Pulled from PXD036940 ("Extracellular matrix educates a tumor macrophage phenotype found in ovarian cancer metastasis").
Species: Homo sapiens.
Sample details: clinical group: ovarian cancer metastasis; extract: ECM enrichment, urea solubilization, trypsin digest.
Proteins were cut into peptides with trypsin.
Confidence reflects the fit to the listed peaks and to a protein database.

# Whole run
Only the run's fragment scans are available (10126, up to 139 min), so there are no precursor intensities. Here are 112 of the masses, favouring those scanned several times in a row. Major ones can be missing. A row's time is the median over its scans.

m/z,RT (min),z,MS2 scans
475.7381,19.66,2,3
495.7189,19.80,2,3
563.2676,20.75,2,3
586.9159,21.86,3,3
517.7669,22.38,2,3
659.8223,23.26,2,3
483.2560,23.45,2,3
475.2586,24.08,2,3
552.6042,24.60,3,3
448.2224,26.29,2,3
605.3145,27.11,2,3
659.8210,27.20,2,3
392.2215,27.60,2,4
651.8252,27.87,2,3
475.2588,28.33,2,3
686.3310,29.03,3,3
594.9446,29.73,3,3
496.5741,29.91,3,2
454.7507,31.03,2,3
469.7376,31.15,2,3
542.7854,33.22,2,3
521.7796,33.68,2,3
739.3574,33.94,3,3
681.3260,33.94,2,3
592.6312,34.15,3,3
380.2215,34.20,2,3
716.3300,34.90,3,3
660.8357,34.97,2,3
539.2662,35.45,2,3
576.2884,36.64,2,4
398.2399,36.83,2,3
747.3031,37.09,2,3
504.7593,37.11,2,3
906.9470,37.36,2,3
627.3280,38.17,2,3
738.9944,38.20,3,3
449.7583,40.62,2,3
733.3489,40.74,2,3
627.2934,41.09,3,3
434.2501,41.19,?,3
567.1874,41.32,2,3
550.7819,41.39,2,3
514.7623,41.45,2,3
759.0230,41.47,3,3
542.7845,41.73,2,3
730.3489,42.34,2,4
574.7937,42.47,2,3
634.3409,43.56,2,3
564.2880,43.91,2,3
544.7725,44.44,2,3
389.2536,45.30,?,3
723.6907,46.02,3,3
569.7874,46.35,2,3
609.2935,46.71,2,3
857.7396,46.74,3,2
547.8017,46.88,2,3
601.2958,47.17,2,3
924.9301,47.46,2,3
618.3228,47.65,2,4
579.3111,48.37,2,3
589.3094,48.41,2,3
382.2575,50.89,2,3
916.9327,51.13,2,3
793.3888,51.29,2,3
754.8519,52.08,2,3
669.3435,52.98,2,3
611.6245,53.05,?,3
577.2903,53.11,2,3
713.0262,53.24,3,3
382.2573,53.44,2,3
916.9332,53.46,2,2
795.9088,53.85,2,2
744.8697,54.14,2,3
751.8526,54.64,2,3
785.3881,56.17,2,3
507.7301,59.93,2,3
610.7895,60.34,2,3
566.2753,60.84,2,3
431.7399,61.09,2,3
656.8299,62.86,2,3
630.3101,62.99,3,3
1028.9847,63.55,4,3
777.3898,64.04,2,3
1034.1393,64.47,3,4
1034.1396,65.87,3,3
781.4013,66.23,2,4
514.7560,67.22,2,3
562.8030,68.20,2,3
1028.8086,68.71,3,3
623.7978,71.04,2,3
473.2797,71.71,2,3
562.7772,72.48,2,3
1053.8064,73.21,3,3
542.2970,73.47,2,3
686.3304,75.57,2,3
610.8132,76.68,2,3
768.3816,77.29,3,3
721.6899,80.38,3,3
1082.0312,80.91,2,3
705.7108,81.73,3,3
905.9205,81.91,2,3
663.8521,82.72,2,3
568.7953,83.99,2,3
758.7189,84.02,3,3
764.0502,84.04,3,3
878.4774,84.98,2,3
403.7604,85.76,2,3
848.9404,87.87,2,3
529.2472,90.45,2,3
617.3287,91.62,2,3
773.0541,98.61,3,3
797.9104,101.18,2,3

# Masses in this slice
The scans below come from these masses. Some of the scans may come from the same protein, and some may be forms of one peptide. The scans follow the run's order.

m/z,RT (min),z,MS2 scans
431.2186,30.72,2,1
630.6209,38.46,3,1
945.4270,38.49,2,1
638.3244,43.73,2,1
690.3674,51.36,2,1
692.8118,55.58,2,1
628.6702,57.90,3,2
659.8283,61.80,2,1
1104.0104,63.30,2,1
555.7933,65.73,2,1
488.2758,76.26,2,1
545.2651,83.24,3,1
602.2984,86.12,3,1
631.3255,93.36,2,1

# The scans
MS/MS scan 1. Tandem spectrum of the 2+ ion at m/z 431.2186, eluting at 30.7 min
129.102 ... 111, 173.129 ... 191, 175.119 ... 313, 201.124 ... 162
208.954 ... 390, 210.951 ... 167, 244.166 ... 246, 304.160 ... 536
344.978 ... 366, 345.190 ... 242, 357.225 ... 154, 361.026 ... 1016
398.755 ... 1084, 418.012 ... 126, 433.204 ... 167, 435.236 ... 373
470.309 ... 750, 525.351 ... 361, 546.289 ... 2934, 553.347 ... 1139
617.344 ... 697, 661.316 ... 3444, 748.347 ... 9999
Assignments: 173.129 -> a2, 175.119 -> y1, 201.124 -> b2, 304.160 -> y2, 433.204 -> y3, 546.289 -> y4, 661.316 -> y5, 748.347 -> y6
Match: ISDLEER
Assignment confidence: secure
Close rivals: n/a
From: Myosin-10 (MYH10, P35580) (or a close relative)

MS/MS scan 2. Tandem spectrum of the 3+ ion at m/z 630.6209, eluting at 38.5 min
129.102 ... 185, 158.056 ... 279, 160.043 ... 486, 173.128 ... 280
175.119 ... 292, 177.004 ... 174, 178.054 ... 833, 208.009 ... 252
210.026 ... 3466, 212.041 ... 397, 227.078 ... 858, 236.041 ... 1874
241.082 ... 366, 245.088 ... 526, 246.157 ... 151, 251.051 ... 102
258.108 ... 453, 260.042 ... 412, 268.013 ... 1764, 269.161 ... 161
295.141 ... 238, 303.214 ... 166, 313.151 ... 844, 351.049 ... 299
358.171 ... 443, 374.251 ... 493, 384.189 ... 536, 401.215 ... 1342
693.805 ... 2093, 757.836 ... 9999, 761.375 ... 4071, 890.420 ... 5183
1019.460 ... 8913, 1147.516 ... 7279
Assignments: 129.102 -> y1-H2O, 158.056 -> b1, 227.078 -> b2-H2O, 245.088 -> b2, 258.108 -> internal QE, 303.214 -> y2, 358.171 -> b3, 374.251 -> y3, 693.805 -> y11-H2O++, 757.836 -> y12-H2O++, 761.375 -> y6, 890.420 -> y7, 1019.460 -> y8, 1147.516 -> y9
Match: (carb)-NSLQEQQEEEEEARK
Assignment confidence: probable
Close rivals: n/a
From: Myosin-10 (MYH10, P35580)

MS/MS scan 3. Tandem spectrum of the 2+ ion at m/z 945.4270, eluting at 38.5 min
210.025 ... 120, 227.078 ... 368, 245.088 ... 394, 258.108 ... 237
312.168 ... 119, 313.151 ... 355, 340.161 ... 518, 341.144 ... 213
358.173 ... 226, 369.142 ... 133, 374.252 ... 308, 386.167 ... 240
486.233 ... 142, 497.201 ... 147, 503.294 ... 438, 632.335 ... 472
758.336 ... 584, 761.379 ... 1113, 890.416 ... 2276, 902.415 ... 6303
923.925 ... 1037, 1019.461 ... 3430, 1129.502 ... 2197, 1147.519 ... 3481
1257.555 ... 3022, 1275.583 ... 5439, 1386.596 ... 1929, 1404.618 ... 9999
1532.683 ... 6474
Same neutral mass as scan 2, at another charge and at about the same time. Shared peaks include scan 2's b2, b3, y3, y6, y7, y8 and y9.
Assignments: 227.078 -> b2-H2O, 245.088 -> b2, 258.108 -> internal QE, 340.161 -> b3-H2O, 341.144 -> b3-NH3, 358.173 -> b3, 374.252 -> y3, 386.167 -> internal QEQ, 486.233 -> b4, 503.294 -> y4, 632.335 -> y5, 758.336 -> y12-NH3++, 761.379 -> y6, 890.416 -> y7, 1019.461 -> y8, 1129.502 -> y9-H2O, 1147.519 -> y9, 1275.583 -> y10, 1404.618 -> y11, 1532.683 -> y12
Match: (carb)-NSLQEQQEEEEEARK
Assignment confidence: probable
Close rivals: n/a
From: Myosin-10 (MYH10, P35580)

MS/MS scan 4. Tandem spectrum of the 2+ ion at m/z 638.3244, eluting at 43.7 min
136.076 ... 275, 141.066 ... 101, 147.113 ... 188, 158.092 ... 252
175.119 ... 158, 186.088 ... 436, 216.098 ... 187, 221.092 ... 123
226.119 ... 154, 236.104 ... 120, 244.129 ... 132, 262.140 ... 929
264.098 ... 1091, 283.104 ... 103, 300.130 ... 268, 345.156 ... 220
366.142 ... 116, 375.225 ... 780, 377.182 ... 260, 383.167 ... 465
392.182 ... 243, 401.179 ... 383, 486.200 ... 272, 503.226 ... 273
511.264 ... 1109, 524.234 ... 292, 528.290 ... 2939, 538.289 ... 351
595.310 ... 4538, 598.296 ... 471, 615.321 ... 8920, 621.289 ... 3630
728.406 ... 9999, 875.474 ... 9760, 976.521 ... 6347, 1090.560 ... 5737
Assignments: 158.092 -> a2, 175.119 -> y1, 186.088 -> b2, 216.098 -> internal NT, 226.119 -> internal PQ, 283.104 -> b3-NH3, 300.130 -> b3, 383.167 -> b4-H2O, 401.179 -> b4, 511.264 -> y4-NH3, 528.290 -> y4, 598.296 -> y5-NH3, 615.321 -> y5, 728.406 -> y6, 875.474 -> y7, 976.521 -> y8, 1090.560 -> y9
Match: NANTFISPQQR
Assignment confidence: secure
Close rivals: n/a
From: Matrix Gla protein (MGP, P08493)

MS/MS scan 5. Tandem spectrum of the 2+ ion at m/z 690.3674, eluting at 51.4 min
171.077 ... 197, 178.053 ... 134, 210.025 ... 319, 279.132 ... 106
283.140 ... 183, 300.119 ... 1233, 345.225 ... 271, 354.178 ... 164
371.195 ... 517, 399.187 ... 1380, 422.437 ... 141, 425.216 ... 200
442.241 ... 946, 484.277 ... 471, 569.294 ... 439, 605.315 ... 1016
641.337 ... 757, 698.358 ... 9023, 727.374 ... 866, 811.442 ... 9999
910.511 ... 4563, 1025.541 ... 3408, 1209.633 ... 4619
Assignments: 171.077 -> internal P(ox)G, 300.119 -> internal P(ox)GE, 399.187 -> internal P(ox)GEV, 425.216 -> y4-NH3, 442.241 -> y4, 569.294 -> b6, 605.315 -> y12++, 641.337 -> y6, 698.358 -> y7, 811.442 -> y8, 910.511 -> y9, 1209.633 -> y12
Match: GLP(ox)GEVLGAQP(ox)GPR
Assignment confidence: outside chance
Close rivals: n/a
From: Collagen alpha-2(IV) chain (COL4A2, P08572), if the peptide is right

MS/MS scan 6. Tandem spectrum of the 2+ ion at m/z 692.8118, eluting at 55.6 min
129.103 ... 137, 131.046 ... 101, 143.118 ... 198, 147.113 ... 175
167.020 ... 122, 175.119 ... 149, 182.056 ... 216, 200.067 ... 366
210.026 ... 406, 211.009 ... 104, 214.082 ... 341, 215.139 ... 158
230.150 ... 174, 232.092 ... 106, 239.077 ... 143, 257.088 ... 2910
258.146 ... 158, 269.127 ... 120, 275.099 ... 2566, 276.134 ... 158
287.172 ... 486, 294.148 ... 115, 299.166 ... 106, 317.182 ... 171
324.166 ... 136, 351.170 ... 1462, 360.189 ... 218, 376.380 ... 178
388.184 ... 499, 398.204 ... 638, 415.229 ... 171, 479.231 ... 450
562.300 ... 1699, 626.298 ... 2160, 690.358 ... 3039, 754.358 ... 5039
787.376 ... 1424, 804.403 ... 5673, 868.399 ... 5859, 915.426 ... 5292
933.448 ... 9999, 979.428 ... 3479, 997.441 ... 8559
Assignments: 129.103 -> y1-H2O, 131.046 -> b1, 147.113 -> y1, 200.067 -> b2-H2O, 230.150 -> y2-CH4SO, 257.088 -> b3-H2O, 258.146 -> internal SGI, 275.099 -> b3, 276.134 -> internal FQ, 287.172 -> y3-CH4SO, 294.148 -> y2, 351.170 -> y3, 360.189 -> a4, 388.184 -> b4, 415.229 -> y4-CH4SO, 479.231 -> y4, 562.300 -> y5-CH4SO, 626.298 -> y5, 690.358 -> y7-CH4SO, 754.358 -> y7, 804.403 -> y8-CH4SO, 868.399 -> y8, 933.448 -> y9-CH4SO, 979.428 -> y9-H2O, 997.441 -> y9
Match: (carb)-SSGIENGAFQGM(ox)K
Assignment confidence: probable
Close rivals: n/a
From: Decorin (DCN, P07585)

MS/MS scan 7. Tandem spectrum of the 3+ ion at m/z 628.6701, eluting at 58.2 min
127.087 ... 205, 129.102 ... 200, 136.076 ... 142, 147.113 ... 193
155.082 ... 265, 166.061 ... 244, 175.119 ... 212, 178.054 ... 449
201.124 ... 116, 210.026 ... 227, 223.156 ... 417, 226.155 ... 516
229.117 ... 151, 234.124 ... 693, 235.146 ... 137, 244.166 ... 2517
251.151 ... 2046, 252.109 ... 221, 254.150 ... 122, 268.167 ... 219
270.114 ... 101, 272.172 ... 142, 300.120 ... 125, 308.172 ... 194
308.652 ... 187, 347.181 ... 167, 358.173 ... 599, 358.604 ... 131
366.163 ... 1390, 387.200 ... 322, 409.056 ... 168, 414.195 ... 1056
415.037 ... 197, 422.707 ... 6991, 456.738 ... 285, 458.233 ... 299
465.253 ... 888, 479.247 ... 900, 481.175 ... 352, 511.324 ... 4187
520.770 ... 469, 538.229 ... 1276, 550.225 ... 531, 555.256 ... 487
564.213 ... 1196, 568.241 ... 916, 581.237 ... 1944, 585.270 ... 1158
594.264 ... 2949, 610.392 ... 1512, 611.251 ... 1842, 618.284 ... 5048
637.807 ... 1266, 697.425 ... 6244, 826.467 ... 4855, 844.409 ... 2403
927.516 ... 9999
Assignments: 127.087 -> internal GP-CO, 129.102 -> y1-H2O, 147.113 -> y1, 155.082 -> internal GP, 201.124 -> internal N(deam)L-CO, 223.156 -> a2, 226.155 -> y2-H2O, 229.117 -> internal N(deam)L, 244.166 -> y2, 251.151 -> b2, 252.109 -> internal NH, 254.150 -> internal VGP, 268.167 -> internal GPL, 308.172 -> b5++, 414.195 -> b7-NH3++, 422.707 -> b7++, 479.247 -> b8++, 511.324 -> y5, 520.770 -> b9-H2O++, 610.392 -> y6, 637.807 -> b11++, 697.425 -> y7, 826.467 -> y8, 844.409 -> b7, 927.516 -> y9
Match: LHINHNN(deam)LTESVGPLPK
Assignment confidence: uncertain
Close rivals: LHINHN(deam)NLTESVGPLPK (outside chance); LHIN(deam)HNNLTESVGPLPK (outside chance)
From: Lumican (LUM, P51884)

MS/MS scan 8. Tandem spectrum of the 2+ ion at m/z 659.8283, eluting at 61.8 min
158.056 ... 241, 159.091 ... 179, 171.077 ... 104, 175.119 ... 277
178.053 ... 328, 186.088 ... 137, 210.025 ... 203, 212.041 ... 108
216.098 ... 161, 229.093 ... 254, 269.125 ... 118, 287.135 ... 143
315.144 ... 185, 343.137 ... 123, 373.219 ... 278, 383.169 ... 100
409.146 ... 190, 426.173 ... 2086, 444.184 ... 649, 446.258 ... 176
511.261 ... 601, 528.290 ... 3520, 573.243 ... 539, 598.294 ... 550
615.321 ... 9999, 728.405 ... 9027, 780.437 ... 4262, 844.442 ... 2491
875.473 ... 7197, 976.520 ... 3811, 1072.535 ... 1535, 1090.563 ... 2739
Relative to scan 4, this peptide measures about 43.01 Da heavier. Recurring here: that scan's y1, y4, y5, y6, y7, y8 and y9. Shifted by that mass: that scan's b2 to 229.093, b3 to 343.137, b4 to 444.184.
Assignments: 158.056 -> b1, 175.119 -> y1, 186.088 -> internal AN, 216.098 -> internal NT, 229.093 -> b2, 269.125 -> internal ANT-H2O, 287.135 -> internal ANT, 315.144 -> a3, 343.137 -> b3, 426.173 -> b4-H2O, 444.184 -> b4, 511.261 -> y4-NH3, 528.290 -> y4, 573.243 -> b5-H2O, 598.294 -> y5-NH3, 615.321 -> y5, 728.405 -> y6, 875.473 -> y7, 976.520 -> y8, 1090.563 -> y9
Match: (carb)-NANTFISPQQR
Assignment confidence: probable
Close rivals: n/a
From: Matrix Gla protein (MGP, P08493)

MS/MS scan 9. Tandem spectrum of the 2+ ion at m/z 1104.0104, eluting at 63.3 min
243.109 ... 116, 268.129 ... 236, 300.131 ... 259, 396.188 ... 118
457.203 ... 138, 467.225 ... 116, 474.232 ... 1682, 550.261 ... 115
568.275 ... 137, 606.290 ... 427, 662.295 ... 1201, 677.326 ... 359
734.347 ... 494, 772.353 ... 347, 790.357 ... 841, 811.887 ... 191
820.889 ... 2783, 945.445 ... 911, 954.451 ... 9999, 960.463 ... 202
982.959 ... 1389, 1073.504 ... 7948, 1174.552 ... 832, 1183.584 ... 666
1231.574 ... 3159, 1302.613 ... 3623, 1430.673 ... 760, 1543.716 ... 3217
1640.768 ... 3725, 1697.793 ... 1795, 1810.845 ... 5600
Assignments: 268.129 -> internal GPP(ox), 396.188 -> internal QGPP(ox), 457.203 -> b6, 467.225 -> internal PP(ox)GAQ, 474.232 -> y4, 662.295 -> y6, 772.353 -> y7-H2O, 790.357 -> y7, 960.463 -> y9, 1073.504 -> y10
Match: GASGP(ox)AGPP(ox)GAQGPP(ox)GLQGMP(ox)GER
Assignment confidence: outside chance
Close rivals: GASGPAGP(ox)P(ox)GAQGPP(ox)GLQGMP(ox)GER (outside chance); GASGPAGPP(ox)GAQGP(ox)P(ox)GLQGMP(ox)GER (outside chance)
From: Collagen alpha-1(II) chain (COL2A1, P02458), if the peptide is right

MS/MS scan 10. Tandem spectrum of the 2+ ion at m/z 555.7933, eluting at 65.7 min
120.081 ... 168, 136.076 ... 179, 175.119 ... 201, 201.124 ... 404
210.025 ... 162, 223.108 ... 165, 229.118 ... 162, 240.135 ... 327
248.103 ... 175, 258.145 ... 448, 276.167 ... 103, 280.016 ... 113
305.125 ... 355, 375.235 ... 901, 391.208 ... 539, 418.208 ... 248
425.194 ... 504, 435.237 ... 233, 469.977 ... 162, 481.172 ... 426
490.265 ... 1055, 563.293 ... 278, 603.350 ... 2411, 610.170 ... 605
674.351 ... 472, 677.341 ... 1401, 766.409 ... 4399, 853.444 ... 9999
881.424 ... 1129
Assignments: 136.076 -> imm(Y), 175.119 -> y1, 201.124 -> internal SL, 229.118 -> internal LN(deam), 240.135 -> b3-H2O, 258.145 -> b3, 276.167 -> y2, 375.235 -> y3, 490.265 -> y4, 603.350 -> y5, 766.409 -> y6, 853.444 -> y7
Match: GSLSYLN(deam)VTR
Assignment confidence: secure
Close rivals: n/a
From: Cathepsin D (CTSD, P07339)

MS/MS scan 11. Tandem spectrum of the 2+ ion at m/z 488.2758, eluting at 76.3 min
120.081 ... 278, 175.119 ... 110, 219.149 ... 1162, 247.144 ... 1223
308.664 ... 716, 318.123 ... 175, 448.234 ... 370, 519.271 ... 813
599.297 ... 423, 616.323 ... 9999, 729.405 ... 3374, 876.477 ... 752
Assignments: 120.081 -> imm(F), 175.119 -> y1, 219.149 -> a2, 247.144 -> b2, 308.664 -> y5++, 318.123 -> y2-NH3, 448.234 -> y3, 519.271 -> y4, 599.297 -> y5-NH3, 616.323 -> y5, 729.405 -> y6, 876.477 -> y7
Match: VFLPALC(cam)R
Assignment confidence: secure
Close rivals: n/a
From: Large ribosomal subunit protein eL8 (RPL7A, P62424)

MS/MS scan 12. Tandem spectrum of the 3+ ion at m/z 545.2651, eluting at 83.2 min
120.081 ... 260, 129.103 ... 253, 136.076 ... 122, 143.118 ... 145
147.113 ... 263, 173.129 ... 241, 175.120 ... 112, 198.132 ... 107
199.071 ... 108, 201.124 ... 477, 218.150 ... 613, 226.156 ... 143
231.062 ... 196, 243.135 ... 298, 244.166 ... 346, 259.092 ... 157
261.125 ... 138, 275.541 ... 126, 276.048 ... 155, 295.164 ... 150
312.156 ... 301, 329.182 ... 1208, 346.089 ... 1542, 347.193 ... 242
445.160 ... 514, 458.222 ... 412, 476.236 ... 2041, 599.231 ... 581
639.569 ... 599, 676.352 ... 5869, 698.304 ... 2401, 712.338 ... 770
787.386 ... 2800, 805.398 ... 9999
Assignments: 129.103 -> y1-H2O, 147.113 -> y1, 201.124 -> y2-NH3, 218.150 -> y2, 231.062 -> internal DD, 243.135 -> internal IE, 259.092 -> internal EE, 295.164 -> y5++, 329.182 -> y3-H2O, 346.089 -> internal DDD, 347.193 -> y3, 445.160 -> b4, 458.222 -> y4-H2O, 476.236 -> y4, 676.352 -> y6, 698.304 -> b7-H2O, 787.386 -> y7-H2O, 805.398 -> y7
Match: VDDDLGTIESLEEAK
Assignment confidence: secure
Close rivals: n/a
From: Myosin-10 (MYH10, P35580)

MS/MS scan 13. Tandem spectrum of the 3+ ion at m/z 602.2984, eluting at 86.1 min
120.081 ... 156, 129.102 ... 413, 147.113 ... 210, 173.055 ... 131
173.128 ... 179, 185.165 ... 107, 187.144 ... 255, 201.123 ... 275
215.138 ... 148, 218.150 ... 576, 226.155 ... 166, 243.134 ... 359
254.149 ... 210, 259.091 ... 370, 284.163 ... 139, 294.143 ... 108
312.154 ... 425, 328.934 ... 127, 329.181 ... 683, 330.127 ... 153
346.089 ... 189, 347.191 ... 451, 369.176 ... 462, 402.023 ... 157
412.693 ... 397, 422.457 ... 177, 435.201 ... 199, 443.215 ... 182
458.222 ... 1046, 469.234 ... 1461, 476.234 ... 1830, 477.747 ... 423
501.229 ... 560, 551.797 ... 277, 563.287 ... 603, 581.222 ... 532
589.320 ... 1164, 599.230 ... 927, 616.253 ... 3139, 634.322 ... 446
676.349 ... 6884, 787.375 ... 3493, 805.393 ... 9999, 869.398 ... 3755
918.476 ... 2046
Relative to scan 12, the neutral mass is about 171.10 Da heavier. Shared peaks include scan 12's y1, y2, y3, y4, y6 and y7. Moved by the same mass: that scan's b4 to 616.253 (b5 here).
Assignments: 129.102 -> y1-H2O, 147.113 -> y1, 187.144 -> internal TI-CO, 201.123 -> y2-NH3, 215.138 -> internal TI, 218.150 -> y2, 243.134 -> internal IE, 254.149 -> b2-NH3, 259.091 -> internal EE, 329.181 -> y3-H2O, 330.127 -> internal VDD, 346.089 -> internal DDD, 347.191 -> y3, 369.176 -> b3-NH3, 435.201 -> b8-H2O++, 443.215 -> internal LEEA, 458.222 -> y4-H2O, 476.234 -> y4, 501.229 -> b4, 589.320 -> y5, 599.230 -> b5-NH3, 616.253 -> b5, 676.349 -> y6, 787.375 -> y7-H2O, 805.393 -> y7, 869.398 -> b8-H2O, 918.476 -> y8
Match: (carb)-KVDDDLGTIESLEEAK
Assignment confidence: probable
Close rivals: n/a
From: Myosin-10 (MYH10, P35580)

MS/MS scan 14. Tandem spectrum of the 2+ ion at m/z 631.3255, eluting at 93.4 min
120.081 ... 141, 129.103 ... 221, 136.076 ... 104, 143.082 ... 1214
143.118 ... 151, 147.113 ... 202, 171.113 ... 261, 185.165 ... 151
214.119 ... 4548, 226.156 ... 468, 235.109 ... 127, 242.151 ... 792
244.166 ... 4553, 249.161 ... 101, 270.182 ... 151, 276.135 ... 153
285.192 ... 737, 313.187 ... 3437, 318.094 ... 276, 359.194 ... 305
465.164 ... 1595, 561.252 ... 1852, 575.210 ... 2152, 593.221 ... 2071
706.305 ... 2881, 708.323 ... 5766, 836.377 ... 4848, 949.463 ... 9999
Assignments: nothing assigned
Match: none found

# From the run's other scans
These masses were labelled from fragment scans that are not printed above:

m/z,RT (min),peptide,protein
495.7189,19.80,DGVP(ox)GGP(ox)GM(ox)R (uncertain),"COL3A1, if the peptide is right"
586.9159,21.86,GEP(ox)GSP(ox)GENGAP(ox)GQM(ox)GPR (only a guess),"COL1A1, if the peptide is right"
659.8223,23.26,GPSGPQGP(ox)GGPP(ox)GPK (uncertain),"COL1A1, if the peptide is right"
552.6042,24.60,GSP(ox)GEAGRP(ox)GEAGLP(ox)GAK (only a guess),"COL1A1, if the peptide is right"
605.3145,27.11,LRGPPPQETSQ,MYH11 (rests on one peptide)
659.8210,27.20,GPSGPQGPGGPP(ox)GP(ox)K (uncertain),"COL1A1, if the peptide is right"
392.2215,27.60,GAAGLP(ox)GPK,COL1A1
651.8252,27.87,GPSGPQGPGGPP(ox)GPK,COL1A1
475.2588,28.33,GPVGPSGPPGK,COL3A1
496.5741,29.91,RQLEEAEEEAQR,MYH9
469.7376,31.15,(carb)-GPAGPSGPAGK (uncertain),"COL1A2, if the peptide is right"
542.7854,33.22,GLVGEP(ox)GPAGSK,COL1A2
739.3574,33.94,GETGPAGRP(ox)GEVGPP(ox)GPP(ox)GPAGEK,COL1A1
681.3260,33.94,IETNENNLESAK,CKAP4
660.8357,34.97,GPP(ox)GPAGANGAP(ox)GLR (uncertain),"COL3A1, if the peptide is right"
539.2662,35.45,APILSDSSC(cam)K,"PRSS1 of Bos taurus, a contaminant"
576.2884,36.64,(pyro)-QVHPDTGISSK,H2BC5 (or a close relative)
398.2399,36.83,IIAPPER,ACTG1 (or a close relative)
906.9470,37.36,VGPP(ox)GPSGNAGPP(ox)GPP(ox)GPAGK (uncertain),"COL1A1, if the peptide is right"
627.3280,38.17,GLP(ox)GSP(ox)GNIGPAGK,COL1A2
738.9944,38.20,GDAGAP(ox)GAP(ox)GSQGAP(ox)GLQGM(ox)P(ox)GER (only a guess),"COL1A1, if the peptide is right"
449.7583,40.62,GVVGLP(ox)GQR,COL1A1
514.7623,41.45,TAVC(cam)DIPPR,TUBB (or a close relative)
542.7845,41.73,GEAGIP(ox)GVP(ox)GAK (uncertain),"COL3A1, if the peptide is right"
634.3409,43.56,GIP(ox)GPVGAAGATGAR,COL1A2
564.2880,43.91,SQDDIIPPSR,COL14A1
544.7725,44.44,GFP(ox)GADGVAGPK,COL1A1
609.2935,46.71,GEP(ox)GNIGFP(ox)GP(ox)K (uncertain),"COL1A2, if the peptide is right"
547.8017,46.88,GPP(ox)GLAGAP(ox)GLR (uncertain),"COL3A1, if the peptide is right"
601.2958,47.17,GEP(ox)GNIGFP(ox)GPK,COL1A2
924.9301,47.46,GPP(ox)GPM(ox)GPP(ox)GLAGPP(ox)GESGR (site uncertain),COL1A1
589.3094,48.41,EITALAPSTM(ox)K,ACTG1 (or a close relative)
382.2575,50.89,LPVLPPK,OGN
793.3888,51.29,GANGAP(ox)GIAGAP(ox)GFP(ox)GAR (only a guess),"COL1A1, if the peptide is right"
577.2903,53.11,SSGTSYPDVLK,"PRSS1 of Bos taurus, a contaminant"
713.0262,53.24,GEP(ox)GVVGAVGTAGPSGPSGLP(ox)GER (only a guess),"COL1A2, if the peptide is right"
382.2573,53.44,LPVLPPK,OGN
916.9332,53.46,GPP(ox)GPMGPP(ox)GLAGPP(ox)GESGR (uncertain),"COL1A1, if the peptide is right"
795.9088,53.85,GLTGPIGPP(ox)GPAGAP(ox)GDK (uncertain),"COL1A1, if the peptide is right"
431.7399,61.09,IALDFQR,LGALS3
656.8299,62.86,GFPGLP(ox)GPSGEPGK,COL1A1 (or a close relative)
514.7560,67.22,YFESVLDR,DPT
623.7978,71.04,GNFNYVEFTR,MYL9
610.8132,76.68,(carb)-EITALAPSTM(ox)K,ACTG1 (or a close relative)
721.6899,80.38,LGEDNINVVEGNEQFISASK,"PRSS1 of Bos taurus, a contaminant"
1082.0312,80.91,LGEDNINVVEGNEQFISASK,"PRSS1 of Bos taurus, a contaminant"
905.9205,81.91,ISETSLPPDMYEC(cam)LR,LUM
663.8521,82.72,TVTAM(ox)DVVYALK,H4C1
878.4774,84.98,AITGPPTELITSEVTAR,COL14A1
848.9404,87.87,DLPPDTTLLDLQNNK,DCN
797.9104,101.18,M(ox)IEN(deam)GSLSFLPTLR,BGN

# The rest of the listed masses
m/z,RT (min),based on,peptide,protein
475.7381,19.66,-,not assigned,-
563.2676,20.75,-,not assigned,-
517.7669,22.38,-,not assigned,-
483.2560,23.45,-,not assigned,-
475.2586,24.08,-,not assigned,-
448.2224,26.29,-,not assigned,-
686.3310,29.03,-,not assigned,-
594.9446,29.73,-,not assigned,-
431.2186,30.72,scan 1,ISDLEER,MYH10 (or a close relative)
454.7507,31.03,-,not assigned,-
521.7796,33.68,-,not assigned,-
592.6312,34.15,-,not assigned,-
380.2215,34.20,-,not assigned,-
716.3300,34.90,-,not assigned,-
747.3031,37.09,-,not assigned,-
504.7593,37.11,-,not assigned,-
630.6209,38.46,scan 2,(carb)-NSLQEQQEEEEEARK,MYH10
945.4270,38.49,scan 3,(carb)-NSLQEQQEEEEEARK,MYH10
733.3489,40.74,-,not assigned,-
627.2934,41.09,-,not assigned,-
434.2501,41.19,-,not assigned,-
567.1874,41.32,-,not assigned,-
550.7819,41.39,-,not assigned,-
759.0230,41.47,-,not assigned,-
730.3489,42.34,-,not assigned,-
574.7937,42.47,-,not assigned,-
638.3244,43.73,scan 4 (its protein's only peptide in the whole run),NANTFISPQQR,MGP (rests on one peptide)
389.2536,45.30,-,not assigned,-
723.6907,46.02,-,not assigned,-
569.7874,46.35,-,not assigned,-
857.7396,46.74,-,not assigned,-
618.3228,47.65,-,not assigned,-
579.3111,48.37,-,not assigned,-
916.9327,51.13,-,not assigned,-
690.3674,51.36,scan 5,GLP(ox)GEVLGAQP(ox)GPR (only a guess),"COL4A2, if the peptide is right"
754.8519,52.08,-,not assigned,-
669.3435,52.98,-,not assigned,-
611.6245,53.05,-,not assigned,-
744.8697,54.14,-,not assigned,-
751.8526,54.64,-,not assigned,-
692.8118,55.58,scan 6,(carb)-SSGIENGAFQGM(ox)K,DCN
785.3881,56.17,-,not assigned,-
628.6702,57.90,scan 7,LHINHNN(deam)LTESVGPLPK (site uncertain),LUM
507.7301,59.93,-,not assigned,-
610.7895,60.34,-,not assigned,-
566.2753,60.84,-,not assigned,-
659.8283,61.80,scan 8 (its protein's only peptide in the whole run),(carb)-NANTFISPQQR,MGP (rests on one peptide)
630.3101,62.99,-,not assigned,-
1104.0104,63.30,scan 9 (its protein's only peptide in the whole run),GASGP(ox)AGPP(ox)GAQGPP(ox)GLQGMP(ox)GER (only a guess),"COL2A1, if the peptide is right (rests on one peptide)"
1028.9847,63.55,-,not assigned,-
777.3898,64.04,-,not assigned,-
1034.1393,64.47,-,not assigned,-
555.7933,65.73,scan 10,GSLSYLN(deam)VTR,CTSD
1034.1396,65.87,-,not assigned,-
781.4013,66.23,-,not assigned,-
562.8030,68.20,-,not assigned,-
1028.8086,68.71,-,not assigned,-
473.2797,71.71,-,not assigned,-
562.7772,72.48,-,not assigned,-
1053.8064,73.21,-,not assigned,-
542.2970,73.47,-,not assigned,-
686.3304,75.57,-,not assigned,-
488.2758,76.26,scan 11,VFLPALC(cam)R,RPL7A
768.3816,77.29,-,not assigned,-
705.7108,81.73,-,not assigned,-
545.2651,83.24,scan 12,VDDDLGTIESLEEAK,MYH10
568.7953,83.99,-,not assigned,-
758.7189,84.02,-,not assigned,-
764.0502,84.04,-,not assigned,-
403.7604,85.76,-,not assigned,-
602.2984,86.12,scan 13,(carb)-KVDDDLGTIESLEEAK,MYH10
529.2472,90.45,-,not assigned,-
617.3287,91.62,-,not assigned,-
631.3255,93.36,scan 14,not assigned,-
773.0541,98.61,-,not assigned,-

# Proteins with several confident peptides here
- Scans 1, 2, 3, 12 and 13: 4 peptides of Myosin-10 (MYH10, P35580). These scans cover residues 1036-1042, 1346-1360 and 1379-1394 of its 1976 residues. 1 of the peptides could also come from a close relative.